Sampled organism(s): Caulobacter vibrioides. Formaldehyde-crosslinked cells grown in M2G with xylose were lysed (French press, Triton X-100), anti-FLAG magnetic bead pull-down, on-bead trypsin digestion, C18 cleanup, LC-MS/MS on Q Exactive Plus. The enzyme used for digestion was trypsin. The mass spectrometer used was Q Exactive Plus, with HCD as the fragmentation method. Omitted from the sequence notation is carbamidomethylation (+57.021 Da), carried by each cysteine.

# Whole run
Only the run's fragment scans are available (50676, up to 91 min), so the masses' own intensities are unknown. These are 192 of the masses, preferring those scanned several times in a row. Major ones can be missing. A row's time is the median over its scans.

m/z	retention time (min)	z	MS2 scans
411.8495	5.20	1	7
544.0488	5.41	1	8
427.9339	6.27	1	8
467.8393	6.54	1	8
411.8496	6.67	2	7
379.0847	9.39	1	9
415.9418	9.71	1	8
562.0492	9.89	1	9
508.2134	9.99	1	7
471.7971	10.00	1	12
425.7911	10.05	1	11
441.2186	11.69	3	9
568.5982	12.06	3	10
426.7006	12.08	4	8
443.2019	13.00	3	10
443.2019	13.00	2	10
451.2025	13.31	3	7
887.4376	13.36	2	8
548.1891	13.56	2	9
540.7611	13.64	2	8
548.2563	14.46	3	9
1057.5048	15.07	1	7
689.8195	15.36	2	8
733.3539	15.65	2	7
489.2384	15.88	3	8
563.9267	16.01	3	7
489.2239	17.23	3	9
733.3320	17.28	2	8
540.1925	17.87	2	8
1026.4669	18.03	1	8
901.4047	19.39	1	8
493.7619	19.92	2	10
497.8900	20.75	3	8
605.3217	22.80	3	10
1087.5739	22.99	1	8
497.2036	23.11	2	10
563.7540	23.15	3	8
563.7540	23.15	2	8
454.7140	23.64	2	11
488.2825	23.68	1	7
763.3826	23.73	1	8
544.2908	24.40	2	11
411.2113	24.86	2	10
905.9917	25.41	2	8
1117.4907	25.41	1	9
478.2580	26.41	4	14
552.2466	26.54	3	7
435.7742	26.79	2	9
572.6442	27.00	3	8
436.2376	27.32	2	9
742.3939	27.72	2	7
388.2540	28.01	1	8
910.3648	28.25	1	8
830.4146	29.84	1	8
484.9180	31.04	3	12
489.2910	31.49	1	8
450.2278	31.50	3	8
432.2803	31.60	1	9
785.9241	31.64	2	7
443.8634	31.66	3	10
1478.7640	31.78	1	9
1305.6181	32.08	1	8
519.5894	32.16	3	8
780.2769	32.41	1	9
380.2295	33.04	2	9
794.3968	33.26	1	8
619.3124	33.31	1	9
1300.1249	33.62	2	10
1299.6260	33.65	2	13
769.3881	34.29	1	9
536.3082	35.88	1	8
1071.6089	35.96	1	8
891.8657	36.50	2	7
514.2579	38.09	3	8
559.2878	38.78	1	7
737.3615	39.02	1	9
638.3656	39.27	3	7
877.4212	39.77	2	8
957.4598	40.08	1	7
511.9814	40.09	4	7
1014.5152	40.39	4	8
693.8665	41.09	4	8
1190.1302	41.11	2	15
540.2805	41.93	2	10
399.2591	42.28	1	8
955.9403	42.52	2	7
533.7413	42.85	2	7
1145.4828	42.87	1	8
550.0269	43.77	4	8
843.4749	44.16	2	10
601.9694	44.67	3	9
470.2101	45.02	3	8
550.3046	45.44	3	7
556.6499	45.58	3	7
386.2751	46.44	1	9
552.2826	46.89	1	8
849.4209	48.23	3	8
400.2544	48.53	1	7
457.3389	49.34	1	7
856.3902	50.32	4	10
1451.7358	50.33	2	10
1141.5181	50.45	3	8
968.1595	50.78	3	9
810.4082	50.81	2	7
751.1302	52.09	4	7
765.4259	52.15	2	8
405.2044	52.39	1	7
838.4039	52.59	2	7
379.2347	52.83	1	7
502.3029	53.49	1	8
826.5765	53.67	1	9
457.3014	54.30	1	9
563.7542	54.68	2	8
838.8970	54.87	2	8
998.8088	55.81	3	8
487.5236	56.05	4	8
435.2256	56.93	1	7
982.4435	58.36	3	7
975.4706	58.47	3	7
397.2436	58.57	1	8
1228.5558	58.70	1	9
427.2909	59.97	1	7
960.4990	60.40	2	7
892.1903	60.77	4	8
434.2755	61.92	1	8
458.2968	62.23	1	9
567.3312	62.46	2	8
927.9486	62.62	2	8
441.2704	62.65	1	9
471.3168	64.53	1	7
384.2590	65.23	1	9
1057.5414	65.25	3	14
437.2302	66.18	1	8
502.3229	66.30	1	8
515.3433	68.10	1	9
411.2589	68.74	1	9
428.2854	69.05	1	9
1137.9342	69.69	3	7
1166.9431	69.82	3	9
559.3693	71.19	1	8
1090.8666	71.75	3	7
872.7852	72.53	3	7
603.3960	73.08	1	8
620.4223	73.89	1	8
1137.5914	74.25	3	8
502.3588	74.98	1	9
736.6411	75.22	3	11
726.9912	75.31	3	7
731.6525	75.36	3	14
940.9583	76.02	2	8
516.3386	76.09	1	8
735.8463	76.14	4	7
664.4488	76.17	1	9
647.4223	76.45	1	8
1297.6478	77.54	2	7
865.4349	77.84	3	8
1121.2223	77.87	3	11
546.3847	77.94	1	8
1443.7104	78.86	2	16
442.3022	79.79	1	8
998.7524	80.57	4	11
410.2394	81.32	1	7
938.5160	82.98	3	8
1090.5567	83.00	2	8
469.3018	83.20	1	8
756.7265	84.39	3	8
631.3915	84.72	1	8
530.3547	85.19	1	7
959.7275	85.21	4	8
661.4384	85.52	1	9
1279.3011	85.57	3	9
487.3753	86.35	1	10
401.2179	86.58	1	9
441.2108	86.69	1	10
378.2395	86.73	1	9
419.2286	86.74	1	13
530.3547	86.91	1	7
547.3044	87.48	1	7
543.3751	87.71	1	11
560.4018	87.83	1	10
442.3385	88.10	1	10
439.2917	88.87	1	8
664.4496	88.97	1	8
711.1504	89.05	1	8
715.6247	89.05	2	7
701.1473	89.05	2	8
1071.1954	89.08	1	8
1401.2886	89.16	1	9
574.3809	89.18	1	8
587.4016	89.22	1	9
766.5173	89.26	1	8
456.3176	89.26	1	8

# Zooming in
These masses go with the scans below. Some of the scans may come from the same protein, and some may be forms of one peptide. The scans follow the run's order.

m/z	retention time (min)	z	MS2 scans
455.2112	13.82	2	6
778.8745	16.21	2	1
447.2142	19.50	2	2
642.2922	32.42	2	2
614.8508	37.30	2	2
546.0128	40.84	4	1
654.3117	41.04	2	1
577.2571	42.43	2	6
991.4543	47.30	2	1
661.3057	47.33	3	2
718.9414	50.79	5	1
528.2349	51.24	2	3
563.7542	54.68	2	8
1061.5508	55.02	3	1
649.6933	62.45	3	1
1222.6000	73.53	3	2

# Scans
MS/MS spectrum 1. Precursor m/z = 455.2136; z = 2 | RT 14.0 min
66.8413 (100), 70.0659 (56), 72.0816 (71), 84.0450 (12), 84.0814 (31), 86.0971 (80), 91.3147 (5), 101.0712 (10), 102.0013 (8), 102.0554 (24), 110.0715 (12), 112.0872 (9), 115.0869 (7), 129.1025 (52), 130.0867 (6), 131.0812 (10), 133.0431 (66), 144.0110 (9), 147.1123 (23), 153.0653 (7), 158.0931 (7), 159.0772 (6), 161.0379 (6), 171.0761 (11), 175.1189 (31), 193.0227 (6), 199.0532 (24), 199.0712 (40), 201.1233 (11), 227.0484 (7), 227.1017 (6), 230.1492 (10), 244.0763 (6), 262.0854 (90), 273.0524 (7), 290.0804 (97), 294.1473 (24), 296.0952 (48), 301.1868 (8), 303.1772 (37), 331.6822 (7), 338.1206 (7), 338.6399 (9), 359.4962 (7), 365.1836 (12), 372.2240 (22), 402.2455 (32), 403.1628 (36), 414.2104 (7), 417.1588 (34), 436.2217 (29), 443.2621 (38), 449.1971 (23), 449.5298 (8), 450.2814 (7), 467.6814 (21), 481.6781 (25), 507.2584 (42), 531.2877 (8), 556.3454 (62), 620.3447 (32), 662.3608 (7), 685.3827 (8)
Peak annotations: [(147.1123, "y1 +K"), (294.1473, "y2 +M(ox)"), (365.1836, "y3 +A"), (436.2217, "y4 +A"), (507.2584, "y5 +A"), (620.3447, "y6 +L"), (290.0804, "b2 +CE"), (403.1628, "b3 +L"), (129.1025, "y1-H2O"), (130.0867, "y1-NH3"), (230.1492, "y2-CH4SO"), (301.1868, "y3-CH4SO"), (372.2240, "y4-CH4SO"), (443.2621, "y5-CH4SO"), (556.3454, "y6-CH4SO"), (685.3827, "y7-CH4SO"), (133.0431, "a1"), (262.0854, "a2"), (84.0450, "imm E-H2O"), (84.0814, "imm K-NH3"), (86.0971, "imm L/I"), (102.0554, "imm E")]
Rank 1: CELAAAM(ox)K
Estimated probability: 99%
Also possible: nothing close
Source protein: Lysozyme C (LYZ, P00698, Gallus gallus), a common contaminant

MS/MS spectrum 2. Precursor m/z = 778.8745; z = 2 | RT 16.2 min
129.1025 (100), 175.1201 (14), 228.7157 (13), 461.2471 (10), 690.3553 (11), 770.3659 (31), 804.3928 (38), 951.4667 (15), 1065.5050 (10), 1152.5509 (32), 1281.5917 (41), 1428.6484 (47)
Peak annotations: [(175.1201, "y1 +R"), (461.2471, "y4 +ATN"), (690.3553, "y6 +TQ"), (804.3928, "y7 +N"), (951.4667, "y8 +F"), (1065.5050, "y9 +N"), (1152.5509, "y10 +S"), (1281.5917, "y11 +E"), (1428.6484, "y12 +F"), (770.3659, "parent-NH3^2+")]
Rank 1: KFESNFNTQATNR
Estimated probability: 99%
Also possible: nothing close
Source protein: Lysozyme C (LYZ, P00698, Gallus gallus), a common contaminant

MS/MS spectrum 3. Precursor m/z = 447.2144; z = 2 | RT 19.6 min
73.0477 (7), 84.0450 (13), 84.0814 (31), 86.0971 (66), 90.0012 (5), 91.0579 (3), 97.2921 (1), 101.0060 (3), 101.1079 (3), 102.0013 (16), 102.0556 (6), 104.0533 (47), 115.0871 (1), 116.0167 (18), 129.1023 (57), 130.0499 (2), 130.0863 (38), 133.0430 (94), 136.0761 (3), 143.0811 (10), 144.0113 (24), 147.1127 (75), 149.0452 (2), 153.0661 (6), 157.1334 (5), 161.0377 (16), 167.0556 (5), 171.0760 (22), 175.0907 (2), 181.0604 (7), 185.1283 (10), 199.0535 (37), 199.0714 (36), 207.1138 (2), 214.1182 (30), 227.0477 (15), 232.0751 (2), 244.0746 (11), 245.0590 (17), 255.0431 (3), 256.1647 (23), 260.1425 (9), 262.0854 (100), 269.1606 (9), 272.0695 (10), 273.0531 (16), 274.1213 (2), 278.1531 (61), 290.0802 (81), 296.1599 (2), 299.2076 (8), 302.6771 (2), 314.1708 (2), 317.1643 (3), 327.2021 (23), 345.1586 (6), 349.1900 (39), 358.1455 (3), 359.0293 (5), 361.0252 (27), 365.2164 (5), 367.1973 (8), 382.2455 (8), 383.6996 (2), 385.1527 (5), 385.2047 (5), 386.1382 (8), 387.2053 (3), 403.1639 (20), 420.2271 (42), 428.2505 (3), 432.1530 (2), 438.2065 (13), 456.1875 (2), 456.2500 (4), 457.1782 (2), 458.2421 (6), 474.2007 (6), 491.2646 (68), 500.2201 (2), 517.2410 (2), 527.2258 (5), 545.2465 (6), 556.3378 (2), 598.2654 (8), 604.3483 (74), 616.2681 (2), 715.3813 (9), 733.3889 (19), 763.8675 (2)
Relative to scan 1, this peptide measures about 16.00 Da lighter. The peaks in common include that scan's b2, b3 and y1. Shifted by that mass: scan 1's y2 to 278.1531, y3 to 349.1900, y4 to 420.2271, y5 to 491.2646, y6 to 604.3483.
Peak annotations: [(147.1127, "y1 +K"), (278.1531, "y2 +M"), (349.1900, "y3 +A"), (420.2271, "y4 +A"), (491.2646, "y5 +A"), (604.3483, "y6 +L"), (302.6771, "y6^2+"), (733.3889, "y7 +E"), (367.1973, "y7^2+"), (290.0802, "b2 +CE"), (403.1639, "b3 +L"), (474.2007, "b4 +A"), (129.1023, "y1-H2O"), (130.0863, "y1-NH3"), (260.1425, "y2-H2O"), (715.3813, "y7-H2O"), (272.0695, "b2-H2O"), (385.1527, "b3-H2O"), (456.1875, "b4-H2O"), (527.2258, "b5-H2O"), (598.2654, "b6-H2O"), (133.0430, "a1"), (262.0854, "a2"), (438.2065, "parent-H2O^2+"), (115.0871, "int. AA-CO"), (143.0811, "int. AA"), (157.1334, "int. LA-CO"), (185.1283, "int. LA"), (214.1182, "int. AAA"), (256.1647, "int. LAA"), (274.1213, "int. AAM"), (296.1599, "int. ELA-H2O"), (314.1708, "int. ELA"), (327.2021, "int. LAAA"), (345.1586, "int. AAAM"), (385.2047, "int. ELAA"), (84.0450, "imm E-H2O"), (84.0814, "imm K-NH3"), (86.0971, "imm L/I"), (101.1079, "imm K"), (102.0556, "imm E"), (104.0533, "imm M")]
Rank 1: CELAAAMK
Estimated probability: 99%
Also possible: nothing close
Source protein: Lysozyme C (LYZ, P00698, Gallus gallus), a common contaminant

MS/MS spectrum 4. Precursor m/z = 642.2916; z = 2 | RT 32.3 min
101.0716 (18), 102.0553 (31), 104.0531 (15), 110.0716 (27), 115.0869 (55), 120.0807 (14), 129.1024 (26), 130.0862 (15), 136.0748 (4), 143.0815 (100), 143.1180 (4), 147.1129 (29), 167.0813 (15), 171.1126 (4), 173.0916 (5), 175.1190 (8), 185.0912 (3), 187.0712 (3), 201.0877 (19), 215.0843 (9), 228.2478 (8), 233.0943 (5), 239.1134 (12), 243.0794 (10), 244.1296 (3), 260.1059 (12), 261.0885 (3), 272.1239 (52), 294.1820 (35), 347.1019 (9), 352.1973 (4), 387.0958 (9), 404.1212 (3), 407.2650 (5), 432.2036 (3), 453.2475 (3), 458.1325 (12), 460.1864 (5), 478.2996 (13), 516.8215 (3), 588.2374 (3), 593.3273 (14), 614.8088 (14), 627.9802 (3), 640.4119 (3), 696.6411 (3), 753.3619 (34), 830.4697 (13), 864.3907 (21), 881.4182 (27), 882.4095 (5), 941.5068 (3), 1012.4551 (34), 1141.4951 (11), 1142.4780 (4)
Peak annotations: [(147.1129, "y1 +K"), (294.1820, "y2 +F"), (407.2650, "y3 +L"), (478.2996, "y4 +A"), (593.3273, "y5 +D"), (753.3619, "y6 +C"), (881.4182, "y7 +Q"), (1012.4551, "y8 +M"), (1141.4951, "y9 +E"), (143.0815, "b2 +AA"), (272.1239, "b3 +E"), (129.1024, "y1-H2O"), (130.0862, "y1-NH3"), (864.3907, "y7-NH3"), (432.2036, "y7-H2O^2+"), (115.0869, "a2"), (244.1296, "a3"), (173.0916, "int. AE-CO"), (187.0712, "int. DA"), (201.0877, "int. AE"), (233.0943, "int. EM-CO"), (243.0794, "int. EM-H2O"), (260.1059, "int. MQ"), (261.0885, "int. EM"), (347.1019, "int. CDA"), (404.1212, "int. QCD"), (460.1864, "int. AEMQ"), (101.0716, "imm Q"), (102.0553, "imm E"), (104.0531, "imm M"), (120.0807, "imm F")]
Rank 1: AAEMQCDALFK
Estimated probability: 99%
Also possible: nothing close
Source protein: Uridylate kinase (pyrH, Q9A705)

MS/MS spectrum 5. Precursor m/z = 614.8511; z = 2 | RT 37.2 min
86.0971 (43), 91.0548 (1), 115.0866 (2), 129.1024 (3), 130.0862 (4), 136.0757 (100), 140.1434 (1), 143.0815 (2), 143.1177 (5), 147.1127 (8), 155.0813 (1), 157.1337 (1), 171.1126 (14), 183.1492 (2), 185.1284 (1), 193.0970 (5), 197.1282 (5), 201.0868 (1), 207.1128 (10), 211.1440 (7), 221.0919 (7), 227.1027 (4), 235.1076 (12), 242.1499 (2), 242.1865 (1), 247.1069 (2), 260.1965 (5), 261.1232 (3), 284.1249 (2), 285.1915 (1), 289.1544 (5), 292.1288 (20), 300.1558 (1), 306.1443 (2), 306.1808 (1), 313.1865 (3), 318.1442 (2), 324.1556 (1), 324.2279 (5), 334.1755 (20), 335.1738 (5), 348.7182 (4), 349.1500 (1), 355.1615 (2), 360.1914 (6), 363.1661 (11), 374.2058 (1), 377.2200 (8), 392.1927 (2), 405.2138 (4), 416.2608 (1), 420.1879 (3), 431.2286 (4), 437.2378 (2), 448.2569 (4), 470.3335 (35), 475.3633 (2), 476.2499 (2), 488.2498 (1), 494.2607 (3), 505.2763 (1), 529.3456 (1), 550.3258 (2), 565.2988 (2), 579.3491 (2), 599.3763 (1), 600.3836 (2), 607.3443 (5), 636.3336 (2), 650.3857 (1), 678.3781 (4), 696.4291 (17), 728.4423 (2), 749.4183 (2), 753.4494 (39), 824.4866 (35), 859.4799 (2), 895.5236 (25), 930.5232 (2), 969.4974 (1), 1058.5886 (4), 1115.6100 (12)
Peak annotations: [(147.1127, "y1 +K"), (260.1965, "y2 +I"), (470.3335, "y4 +PL"), (599.3763, "y5 +E"), (696.4291, "y6 +P"), (348.7182, "y6^2+"), (753.4494, "y7 +G"), (824.4866, "y8 +A"), (895.5236, "y9 +A"), (1058.5886, "y10 +Y"), (1115.6100, "y11 +G"), (171.1126, "b2 +IG"), (334.1755, "b3 +Y"), (405.2138, "b4 +A"), (476.2499, "b5 +A"), (969.4974, "b10"), (129.1024, "y1-H2O"), (130.0862, "y1-NH3"), (242.1865, "y2-H2O"), (143.1177, "a2"), (306.1808, "a3"), (377.2200, "a4"), (448.2569, "a5"), (115.0866, "int. AA-CO"), (143.0815, "int. AA"), (155.0813, "int. GP"), (183.1492, "int. PL-CO"), (193.0970, "int. GY-CO"), (207.1128, "int. YA-CO"), (211.1440, "int. PL"), (221.0919, "int. GY"), (227.1027, "int. PE"), (235.1076, "int. YA"), (284.1249, "int. GPE"), (292.1288, "int. GYA"), (306.1443, "int. YAA"), (324.1556, "int. PEP"), (324.2279, "int. PLI"), (355.1615, "int. AGPE"), (363.1661, "int. GYAA"), (437.2378, "int. PEPL"), (550.3258, "int. PEPLI"), (86.0971, "imm L/I"), (136.0757, "imm Y")]
Rank 1: IGYAAGPEPLIK
Estimated probability: 99%
Also possible: nothing close
Source protein: Aminotransferase (CCNA_01603, A0A0H3C8I0)

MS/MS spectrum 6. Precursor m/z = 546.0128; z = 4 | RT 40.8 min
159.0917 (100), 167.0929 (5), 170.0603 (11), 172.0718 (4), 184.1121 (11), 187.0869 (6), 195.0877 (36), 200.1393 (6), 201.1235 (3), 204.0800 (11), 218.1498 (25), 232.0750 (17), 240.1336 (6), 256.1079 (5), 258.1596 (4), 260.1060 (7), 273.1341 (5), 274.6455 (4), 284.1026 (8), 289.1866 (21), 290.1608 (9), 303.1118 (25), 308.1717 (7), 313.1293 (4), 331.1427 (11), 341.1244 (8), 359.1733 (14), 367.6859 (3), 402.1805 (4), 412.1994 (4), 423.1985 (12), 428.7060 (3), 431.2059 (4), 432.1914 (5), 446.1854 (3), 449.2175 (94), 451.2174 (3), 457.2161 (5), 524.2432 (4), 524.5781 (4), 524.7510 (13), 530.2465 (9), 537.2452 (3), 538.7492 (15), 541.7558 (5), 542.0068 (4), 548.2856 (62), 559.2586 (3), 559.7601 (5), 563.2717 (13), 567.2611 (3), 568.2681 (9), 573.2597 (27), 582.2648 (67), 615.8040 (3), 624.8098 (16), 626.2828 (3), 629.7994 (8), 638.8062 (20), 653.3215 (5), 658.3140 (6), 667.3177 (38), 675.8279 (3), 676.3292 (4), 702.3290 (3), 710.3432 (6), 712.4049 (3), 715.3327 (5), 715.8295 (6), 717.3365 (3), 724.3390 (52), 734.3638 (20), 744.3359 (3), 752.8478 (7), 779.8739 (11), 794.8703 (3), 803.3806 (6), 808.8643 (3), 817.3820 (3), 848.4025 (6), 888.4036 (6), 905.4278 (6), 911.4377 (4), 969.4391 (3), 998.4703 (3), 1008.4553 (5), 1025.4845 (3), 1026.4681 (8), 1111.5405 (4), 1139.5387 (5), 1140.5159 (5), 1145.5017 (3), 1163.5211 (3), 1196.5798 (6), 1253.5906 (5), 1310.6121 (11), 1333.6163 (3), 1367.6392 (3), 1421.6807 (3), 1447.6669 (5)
Peak annotations: [(218.1498, "y2 +AK"), (289.1866, "y3 +A"), (449.2175, "y4 +C"), (548.2856, "y5 +V"), (274.6455, "y5^2+"), (734.3638, "y6 +W"), (367.6859, "y6^2+"), (848.4025, "y7 +N"), (905.4278, "y8 +G"), (195.0877, "b2 +HG"), (308.1717, "b3 +L"), (423.1985, "b4 +D"), (537.2452, "b5 +N"), (428.7060, "b7^2+ +YR"), (457.2161, "b8^2+ +G"), (538.7492, "b9^2+ +Y"), (1163.5211, "b10 +S"), (582.2648, "b10^2+"), (638.8062, "b11^2+ +L"), (1333.6163, "b12 +G"), (667.3177, "b12^2+"), (1447.6669, "b13 +N"), (724.3390, "b13^2+"), (817.3820, "b14^2+ +W"), (200.1393, "y2-H2O"), (201.1235, "y2-NH3"), (431.2059, "y4-H2O"), (432.1914, "y4-NH3"), (717.3365, "y6-NH3"), (359.1733, "y6-NH3^2+"), (888.4036, "y8-NH3"), (290.1608, "b3-H2O"), (1145.5017, "b10-H2O"), (573.2597, "b10-H2O^2+"), (629.7994, "b11-H2O^2+"), (658.3140, "b12-H2O^2+"), (715.3327, "b13-H2O^2+"), (715.8295, "b13-NH3^2+"), (808.8643, "b14-NH3^2+"), (167.0929, "a2"), (541.7558, "parent-NH3^4+"), (172.0718, "int. GN"), (204.0800, "int. CA-CO"), (232.0750, "int. CA"), (260.1060, "int. VC"), (303.1118, "int. CAA"), (331.1427, "int. VCA"), (402.1805, "int. VCAA"), (446.1854, "int. WVC"), (159.0917, "imm W"), (542.0068, "parent-NH3^4+ isotope")]
Rank 1: HGLDNYRGYSLGNWVCAAK
Estimated probability: 99%
Also possible: nothing close
Source protein: Lysozyme C (LYZ, P00698, Gallus gallus), a common contaminant

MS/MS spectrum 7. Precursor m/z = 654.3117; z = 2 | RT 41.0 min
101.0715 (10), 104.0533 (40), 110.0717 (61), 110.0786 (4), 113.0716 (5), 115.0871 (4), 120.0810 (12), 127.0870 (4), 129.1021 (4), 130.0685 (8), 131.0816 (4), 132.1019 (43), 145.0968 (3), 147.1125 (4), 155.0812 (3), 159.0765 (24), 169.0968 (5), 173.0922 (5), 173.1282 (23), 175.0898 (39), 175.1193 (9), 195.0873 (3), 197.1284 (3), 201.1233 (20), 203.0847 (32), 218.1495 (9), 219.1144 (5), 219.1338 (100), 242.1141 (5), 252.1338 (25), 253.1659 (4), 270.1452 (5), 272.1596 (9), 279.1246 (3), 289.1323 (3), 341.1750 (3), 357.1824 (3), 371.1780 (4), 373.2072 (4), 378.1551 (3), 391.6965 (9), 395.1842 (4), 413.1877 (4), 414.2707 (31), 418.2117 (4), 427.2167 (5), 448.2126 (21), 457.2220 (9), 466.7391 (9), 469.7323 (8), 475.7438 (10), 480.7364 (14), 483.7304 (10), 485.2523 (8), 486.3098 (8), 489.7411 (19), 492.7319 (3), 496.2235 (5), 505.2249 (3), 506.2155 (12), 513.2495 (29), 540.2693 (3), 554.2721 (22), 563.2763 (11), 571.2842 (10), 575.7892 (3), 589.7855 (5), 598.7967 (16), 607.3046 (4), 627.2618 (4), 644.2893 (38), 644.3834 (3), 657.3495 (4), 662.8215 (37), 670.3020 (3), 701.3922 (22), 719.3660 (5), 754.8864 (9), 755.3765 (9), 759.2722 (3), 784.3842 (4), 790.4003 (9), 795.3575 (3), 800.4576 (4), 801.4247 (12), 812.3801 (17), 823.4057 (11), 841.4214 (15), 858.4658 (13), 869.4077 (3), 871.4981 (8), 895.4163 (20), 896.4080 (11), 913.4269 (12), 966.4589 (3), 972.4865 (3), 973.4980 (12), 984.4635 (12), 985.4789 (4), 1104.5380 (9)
Peak annotations: no assignments
Rank 1: no reliable match

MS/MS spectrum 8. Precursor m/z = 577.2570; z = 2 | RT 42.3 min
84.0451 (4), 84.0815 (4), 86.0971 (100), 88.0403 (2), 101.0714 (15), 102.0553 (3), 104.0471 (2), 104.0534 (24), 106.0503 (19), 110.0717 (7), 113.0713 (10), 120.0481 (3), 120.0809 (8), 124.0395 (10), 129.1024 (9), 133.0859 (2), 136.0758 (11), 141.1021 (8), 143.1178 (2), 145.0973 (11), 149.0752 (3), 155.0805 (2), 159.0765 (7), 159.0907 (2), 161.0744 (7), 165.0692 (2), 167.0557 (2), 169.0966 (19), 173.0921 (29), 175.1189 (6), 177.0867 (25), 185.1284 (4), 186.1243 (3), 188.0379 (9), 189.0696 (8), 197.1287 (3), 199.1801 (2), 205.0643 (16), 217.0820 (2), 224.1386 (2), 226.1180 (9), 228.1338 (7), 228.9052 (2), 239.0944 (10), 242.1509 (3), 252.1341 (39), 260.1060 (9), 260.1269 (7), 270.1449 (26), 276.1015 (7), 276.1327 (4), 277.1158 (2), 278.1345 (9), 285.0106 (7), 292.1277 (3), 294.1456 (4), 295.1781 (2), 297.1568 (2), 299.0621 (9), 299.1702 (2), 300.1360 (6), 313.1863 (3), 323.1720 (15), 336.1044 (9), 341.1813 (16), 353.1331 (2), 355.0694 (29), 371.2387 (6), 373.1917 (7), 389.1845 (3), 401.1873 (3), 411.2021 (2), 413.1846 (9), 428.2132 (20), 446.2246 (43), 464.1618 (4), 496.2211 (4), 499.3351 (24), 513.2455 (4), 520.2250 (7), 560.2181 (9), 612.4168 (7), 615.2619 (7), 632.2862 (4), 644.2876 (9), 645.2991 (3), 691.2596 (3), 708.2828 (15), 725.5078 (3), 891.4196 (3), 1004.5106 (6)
Peak annotations: no assignments
Rank 1: unknown

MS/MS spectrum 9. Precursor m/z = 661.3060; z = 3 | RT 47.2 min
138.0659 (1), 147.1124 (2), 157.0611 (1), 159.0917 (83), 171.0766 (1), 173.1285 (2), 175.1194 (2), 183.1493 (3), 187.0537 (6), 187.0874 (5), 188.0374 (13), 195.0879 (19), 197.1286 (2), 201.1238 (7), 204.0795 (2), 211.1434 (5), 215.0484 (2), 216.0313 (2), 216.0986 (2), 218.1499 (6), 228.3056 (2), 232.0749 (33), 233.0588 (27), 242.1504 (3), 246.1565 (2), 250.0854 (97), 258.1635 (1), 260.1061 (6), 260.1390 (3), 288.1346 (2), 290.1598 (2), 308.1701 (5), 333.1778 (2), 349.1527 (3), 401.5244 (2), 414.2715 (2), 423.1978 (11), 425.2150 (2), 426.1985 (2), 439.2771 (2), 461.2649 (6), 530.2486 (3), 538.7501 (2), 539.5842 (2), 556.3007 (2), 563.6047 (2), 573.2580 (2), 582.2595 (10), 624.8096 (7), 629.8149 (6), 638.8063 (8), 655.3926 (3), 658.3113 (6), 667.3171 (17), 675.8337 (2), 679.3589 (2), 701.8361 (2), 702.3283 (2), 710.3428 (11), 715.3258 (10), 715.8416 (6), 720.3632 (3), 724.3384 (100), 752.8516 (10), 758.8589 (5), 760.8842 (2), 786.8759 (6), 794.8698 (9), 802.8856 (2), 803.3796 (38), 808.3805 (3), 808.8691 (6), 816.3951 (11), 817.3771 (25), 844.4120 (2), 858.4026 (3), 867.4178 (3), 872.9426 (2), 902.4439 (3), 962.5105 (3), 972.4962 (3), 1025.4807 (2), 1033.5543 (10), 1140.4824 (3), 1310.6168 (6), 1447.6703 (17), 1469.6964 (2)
Against scan 6, this peptide measures about 199.13 Da lighter. Recurring here: that scan's b4, b9^2+, b10^2+, b11^2+, b12^2+, b13, b13^2+ and b14^2+. Shifted by that mass: that scan's y4 to 250.0854 (y2 here), y5 to 349.1527 (y3 here).
Peak annotations: [(250.0854, "y2 +CA"), (349.1527, "y3 +V"), (195.0879, "b2 +HG"), (308.1701, "b3 +L"), (423.1978, "b4 +D"), (538.7501, "b9^2+"), (582.2595, "b10^2+ +S"), (638.8063, "b11^2+ +L"), (667.3171, "b12^2+ +G"), (1447.6703, "b13 +N"), (724.3384, "b13^2+"), (817.3771, "b14^2+ +W"), (232.0749, "y2-H2O"), (290.1598, "b3-H2O"), (573.2580, "b10-H2O^2+"), (658.3113, "b12-H2O^2+"), (808.3805, "b14-H2O^2+"), (808.8691, "b14-NH3^2+"), (858.4026, "b15-NH3^2+"), (173.1285, "int. SL-CO"), (201.1238, "int. SL"), (260.1061, "int. VC"), (159.0917, "imm W")]
Rank 1: HGLDNYRGYSLGNWVCA
Estimated probability: 99%
Also possible: nothing close
Source protein: Lysozyme C (LYZ, P00698, Gallus gallus), a common contaminant

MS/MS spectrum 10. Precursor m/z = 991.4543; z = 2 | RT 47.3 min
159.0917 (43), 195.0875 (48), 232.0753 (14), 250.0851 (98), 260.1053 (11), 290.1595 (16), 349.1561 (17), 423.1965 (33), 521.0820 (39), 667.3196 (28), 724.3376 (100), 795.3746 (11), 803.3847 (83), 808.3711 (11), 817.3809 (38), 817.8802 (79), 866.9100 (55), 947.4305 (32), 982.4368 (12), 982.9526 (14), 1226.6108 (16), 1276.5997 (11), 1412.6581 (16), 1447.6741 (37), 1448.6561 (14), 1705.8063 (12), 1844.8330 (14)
The same neutral mass as scan 9, at another charge and at about the same time. Shared peaks include that scan's b2, b4, b12^2+, b13, b13^2+, b14^2+, y2 and y3.
Peak annotations: [(250.0851, "y2 +CA"), (349.1561, "y3 +V"), (1844.8330, "y16"), (195.0875, "b2 +HG"), (423.1965, "b4 +LD"), (1276.5997, "b11"), (667.3196, "b12^2+ +G"), (1447.6741, "b13 +N"), (724.3376, "b13^2+"), (817.3809, "b14^2+ +W"), (866.9100, "b15^2+ +V"), (232.0753, "y2-H2O"), (290.1595, "b3-H2O"), (808.3711, "b14-H2O^2+"), (982.4368, "parent-H2O^2+"), (982.9526, "parent-NH3^2+"), (260.1053, "int. VC"), (159.0917, "imm W")]
Rank 1: HGLDNYRGYSLGNWVCA
Estimated probability: 99%
Also possible: nothing close
Source protein: Lysozyme C (LYZ, P00698, Gallus gallus), a common contaminant

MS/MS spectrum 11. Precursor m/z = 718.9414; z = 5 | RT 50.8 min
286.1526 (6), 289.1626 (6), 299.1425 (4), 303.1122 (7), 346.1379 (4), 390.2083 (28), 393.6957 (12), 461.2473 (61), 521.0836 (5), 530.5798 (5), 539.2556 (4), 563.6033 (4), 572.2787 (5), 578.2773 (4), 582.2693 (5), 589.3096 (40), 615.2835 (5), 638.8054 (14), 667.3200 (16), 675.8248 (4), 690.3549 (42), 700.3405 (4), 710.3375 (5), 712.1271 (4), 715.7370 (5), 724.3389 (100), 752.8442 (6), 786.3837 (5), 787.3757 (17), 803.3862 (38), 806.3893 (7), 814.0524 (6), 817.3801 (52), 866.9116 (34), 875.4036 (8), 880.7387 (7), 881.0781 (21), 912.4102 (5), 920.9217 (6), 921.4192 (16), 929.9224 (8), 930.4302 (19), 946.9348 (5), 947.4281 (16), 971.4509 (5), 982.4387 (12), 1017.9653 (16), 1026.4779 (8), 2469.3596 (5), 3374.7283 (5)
Against scan 6, the neutral mass is about 1409.65 Da heavier. Recurring here: scan 6's b10^2+, b11^2+, b12^2+, b13^2+ and b14^2+.
Peak annotations: [(289.1626, "y2 +NR"), (390.2083, "y3 +T"), (461.2473, "y4 +A"), (589.3096, "y5 +Q"), (690.3549, "y6 +T"), (929.9224, "y16^2+"), (912.4102, "y24^3+"), (582.2693, "b10^2+"), (638.8054, "b11^2+ +L"), (667.3200, "b12^2+ +G"), (724.3389, "b13^2+ +N"), (817.3801, "b14^2+ +W"), (866.9116, "b15^2+ +V"), (578.2773, "b15^3+"), (946.9348, "b16^2+ +C"), (982.4387, "b17^2+ +A"), (1017.9653, "b18^2+ +A"), (880.7387, "b23^3+"), (572.2787, "y5-NH3"), (286.1526, "y5-H2O^2+"), (786.3837, "y7-H2O"), (787.3757, "y7-NH3"), (393.6957, "y7-H2O^2+"), (920.9217, "y16-H2O^2+"), (921.4192, "y16-NH3^2+"), (303.1122, "int. CAA")]
Rank 1: HGLDNYRGYSLGNWVCAAKFESNFNTQATNR
Estimated probability: 99%
Also possible: nothing close
Source protein: Lysozyme C (LYZ, P00698, Gallus gallus), a common contaminant

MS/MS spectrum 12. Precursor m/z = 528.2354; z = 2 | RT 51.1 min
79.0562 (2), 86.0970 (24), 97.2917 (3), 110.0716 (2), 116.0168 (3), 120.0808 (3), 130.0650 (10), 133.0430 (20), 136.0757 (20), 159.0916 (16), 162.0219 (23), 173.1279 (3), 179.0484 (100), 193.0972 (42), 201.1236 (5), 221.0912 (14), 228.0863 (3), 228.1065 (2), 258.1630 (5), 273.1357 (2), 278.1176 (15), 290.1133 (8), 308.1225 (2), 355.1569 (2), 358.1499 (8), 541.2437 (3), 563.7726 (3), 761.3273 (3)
Peak annotations: [(179.0484, "y1 +C"), (278.1176, "y2 +V"), (221.0912, "b2 +GY"), (308.1225, "b3 +S"), (290.1133, "b3-H2O"), (761.3273, "b7-NH3"), (193.0972, "a2"), (173.1279, "int. SL-CO"), (201.1236, "int. SL"), (358.1499, "int. GNW"), (86.0970, "imm L/I"), (133.0430, "imm C(cam)"), (136.0757, "imm Y"), (159.0916, "imm W")]
Rank 1: GYSLGNWVC
Estimated probability: 98%
Also possible: nothing close
Source protein: Lysozyme C (LYZ, P00698, Gallus gallus), a common contaminant

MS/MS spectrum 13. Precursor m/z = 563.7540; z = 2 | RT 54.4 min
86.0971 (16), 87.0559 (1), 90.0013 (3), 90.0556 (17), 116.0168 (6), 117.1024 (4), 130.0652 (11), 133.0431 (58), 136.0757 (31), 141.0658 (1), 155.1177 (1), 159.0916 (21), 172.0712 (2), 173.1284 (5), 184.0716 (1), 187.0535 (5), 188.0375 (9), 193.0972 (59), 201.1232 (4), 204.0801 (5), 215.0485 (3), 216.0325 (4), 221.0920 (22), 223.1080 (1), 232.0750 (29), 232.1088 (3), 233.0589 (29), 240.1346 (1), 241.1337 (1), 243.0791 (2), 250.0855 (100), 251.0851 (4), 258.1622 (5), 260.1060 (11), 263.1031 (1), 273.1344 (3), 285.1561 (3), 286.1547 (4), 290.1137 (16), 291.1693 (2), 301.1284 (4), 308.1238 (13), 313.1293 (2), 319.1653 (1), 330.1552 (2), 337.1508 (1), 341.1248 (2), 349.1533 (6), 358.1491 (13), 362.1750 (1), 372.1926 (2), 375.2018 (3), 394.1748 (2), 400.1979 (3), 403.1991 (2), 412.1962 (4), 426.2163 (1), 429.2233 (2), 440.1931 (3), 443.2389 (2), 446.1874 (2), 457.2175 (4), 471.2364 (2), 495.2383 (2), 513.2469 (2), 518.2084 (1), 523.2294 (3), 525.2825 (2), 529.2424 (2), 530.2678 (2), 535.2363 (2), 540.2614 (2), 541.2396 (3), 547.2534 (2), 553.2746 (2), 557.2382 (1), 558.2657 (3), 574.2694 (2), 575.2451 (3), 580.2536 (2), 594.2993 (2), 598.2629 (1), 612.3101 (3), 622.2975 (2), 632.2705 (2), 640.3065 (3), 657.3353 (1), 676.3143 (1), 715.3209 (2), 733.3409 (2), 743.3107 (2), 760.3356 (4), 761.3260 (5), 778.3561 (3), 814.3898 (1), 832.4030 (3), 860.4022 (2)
Compared with scan 12, this peptide measures about 71.04 Da heavier. Recurring here: scan 12's b2 and b3. Shifted by that mass: that scan's y1 to 250.0855 (y2 here), y2 to 349.1533 (y3 here).
Peak annotations: [(90.0556, "y1 +A"), (250.0855, "y2 +C"), (349.1533, "y3 +V"), (535.2363, "y4 +W"), (221.0920, "b2 +GY"), (308.1238, "b3 +S"), (778.3561, "b7"), (232.0750, "y2-H2O"), (290.1137, "b3-H2O"), (403.1991, "b4-H2O"), (574.2694, "b6-H2O"), (575.2451, "b6-NH3"), (760.3356, "b7-H2O"), (761.3260, "b7-NH3"), (860.4022, "b8-NH3"), (193.0972, "a2"), (172.0712, "int. GN"), (173.1284, "int. SL-CO"), (201.1232, "int. SL"), (258.1622, "int. WV-CO"), (260.1060, "int. VC"), (273.1344, "int. NW-CO"), (285.1561, "int. LGN"), (286.1547, "int. WV"), (301.1284, "int. NW"), (358.1491, "int. GNW"), (400.1979, "int. NWV"), (446.1874, "int. WVC"), (457.2175, "int. GNWV"), (471.2364, "int. LGNW"), (86.0971, "imm L/I"), (87.0559, "imm N"), (133.0431, "imm C(cam)"), (136.0757, "imm Y"), (159.0916, "imm W")]
Rank 1: GYSLGNWVCA
Estimated probability: 99%
Also possible: nothing close
Source protein: Lysozyme C (LYZ, P00698, Gallus gallus), a common contaminant

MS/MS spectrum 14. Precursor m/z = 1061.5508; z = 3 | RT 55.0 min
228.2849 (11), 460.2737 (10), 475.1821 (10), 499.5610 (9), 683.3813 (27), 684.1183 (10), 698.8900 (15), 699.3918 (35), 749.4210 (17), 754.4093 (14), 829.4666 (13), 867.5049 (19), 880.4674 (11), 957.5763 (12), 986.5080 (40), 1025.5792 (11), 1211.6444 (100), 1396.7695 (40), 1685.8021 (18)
Peak annotations: [(460.2737, "y4"), (829.4666, "y8"), (957.5763, "y9 +K"), (1396.7695, "y13"), (698.8900, "y13^2+"), (749.4210, "y14^2+ +T"), (880.4674, "y16^2+ +FD"), (986.5080, "y18^2+ +PD"), (683.3813, "b7"), (754.4093, "b8 +A"), (867.5049, "b9 +L"), (1025.5792, "b11 +SA"), (1211.6444, "b13 +GE"), (1685.8021, "b17"), (475.1821, "int. PDFD")]
Rank 1: AAGRDVIALSAGEPDFDTPDNIKNAAIEAIK
Estimated probability: 90%
Also possible: nothing close
Source protein: Aminotransferase (CCNA_01603, A0A0H3C8I0)

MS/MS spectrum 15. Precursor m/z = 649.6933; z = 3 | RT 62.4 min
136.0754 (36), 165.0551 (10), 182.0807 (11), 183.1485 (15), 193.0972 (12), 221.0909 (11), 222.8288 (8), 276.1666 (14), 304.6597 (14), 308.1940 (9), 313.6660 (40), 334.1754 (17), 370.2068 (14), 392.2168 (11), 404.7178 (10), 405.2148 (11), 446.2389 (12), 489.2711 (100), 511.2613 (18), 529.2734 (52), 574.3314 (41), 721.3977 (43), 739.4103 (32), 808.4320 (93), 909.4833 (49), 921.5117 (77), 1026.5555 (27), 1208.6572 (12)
Peak annotations: [(276.1666, "y2 +TR"), (574.3314, "y5 +GQL"), (721.3977, "y6 +F"), (808.4320, "y7 +S"), (404.7178, "y7^2+"), (921.5117, "y8 +L"), (1208.6572, "y11 +STV"), (529.2734, "b5"), (313.6660, "b6^2+ +P"), (739.4103, "b7 +I"), (370.2068, "b7^2+"), (1026.5555, "b10 +STV"), (511.2613, "b5-H2O"), (304.6597, "b6-H2O^2+"), (405.2148, "b8-NH3^2+"), (909.4833, "b9-H2O"), (446.2389, "int. FGQL")]
Rank 1: RGDVTPISTVLSFGQLTR
Estimated probability: 90%
Also possible: nothing close
Source protein: Rhamnosyl transferase (CCNA_00497, A0A0H3C6Z5)

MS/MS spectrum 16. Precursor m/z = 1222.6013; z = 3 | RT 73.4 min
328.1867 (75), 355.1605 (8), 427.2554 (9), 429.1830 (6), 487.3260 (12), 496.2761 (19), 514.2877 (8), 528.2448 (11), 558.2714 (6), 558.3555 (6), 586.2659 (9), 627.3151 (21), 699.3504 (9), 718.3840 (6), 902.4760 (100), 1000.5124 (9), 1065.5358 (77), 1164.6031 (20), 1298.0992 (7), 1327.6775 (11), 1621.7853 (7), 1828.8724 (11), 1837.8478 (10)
Peak annotations: [(487.3260, "y5"), (558.3555, "y6 +A"), (718.3840, "y7 +C"), (902.4760, "y9 +PS"), (1065.5358, "y10 +Y"), (1164.6031, "y11 +V"), (1327.6775, "y12 +Y"), (1828.8724, "y17"), (1298.0992, "y24^2+"), (328.1867, "b3 +DLV"), (427.2554, "b4 +V"), (514.2877, "b5 +S"), (1000.5124, "b9"), (496.2761, "b5-H2O"), (627.3151, "b6-H2O"), (1621.7853, "b15-H2O"), (355.1605, "int. PEGA"), (586.2659, "int. PSCAGL")]
Rank 1: DLVVSMLNQATGLHCPTPEGAFYVYPSCAGLIGK
Estimated probability: 90%
Also possible: nothing close
Source protein: Aminotransferase (CCNA_01603, A0A0H3C8I0)

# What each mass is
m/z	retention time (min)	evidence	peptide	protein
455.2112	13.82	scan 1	CELAAAM(ox)K	LYZ of Gallus gallus, a contaminant
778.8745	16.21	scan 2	KFESNFNTQATNR	LYZ of Gallus gallus, a contaminant
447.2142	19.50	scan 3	CELAAAMK	LYZ of Gallus gallus, a contaminant
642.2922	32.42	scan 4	AAEMQCDALFK	pyrH
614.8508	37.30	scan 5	IGYAAGPEPLIK	Aminotransferase (A0A0H3C8I0)
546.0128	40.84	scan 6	HGLDNYRGYSLGNWVCAAK	LYZ of Gallus gallus, a contaminant
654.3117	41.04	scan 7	not assigned	-
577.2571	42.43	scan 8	not assigned	-
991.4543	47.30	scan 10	HGLDNYRGYSLGNWVCA	LYZ of Gallus gallus, a contaminant
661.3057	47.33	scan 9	HGLDNYRGYSLGNWVCA	LYZ of Gallus gallus, a contaminant
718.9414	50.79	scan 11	HGLDNYRGYSLGNWVCAAKFESNFNTQATNR	LYZ of Gallus gallus, a contaminant
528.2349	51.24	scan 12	GYSLGNWVC	LYZ of Gallus gallus, a contaminant
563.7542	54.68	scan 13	GYSLGNWVCA	LYZ of Gallus gallus, a contaminant
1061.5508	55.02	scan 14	AAGRDVIALSAGEPDFDTPDNIKNAAIEAIK	Aminotransferase (A0A0H3C8I0)
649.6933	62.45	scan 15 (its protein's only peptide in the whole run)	RGDVTPISTVLSFGQLTR	Rhamnosyl transferase (A0A0H3C6Z5) (rests on one peptide)
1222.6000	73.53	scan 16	DLVVSMLNQATGLHCPTPEGAFYVYPSCAGLIGK	Aminotransferase (A0A0H3C8I0)

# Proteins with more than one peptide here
- Scans 1, 2, 3, 6, 9, 10, 11, 12 and 13: 7 peptides of Lysozyme C (LYZ, P00698, Gallus gallus), a common contaminant. These scans cover residues 24-31 and 33-63 of its 147 residues.
- Scans 5, 14 and 16: 3 peptides of Aminotransferase (CCNA_01603, A0A0H3C8I0). These scans cover residues 28-58, 248-259 and 303-336 of its 400 residues.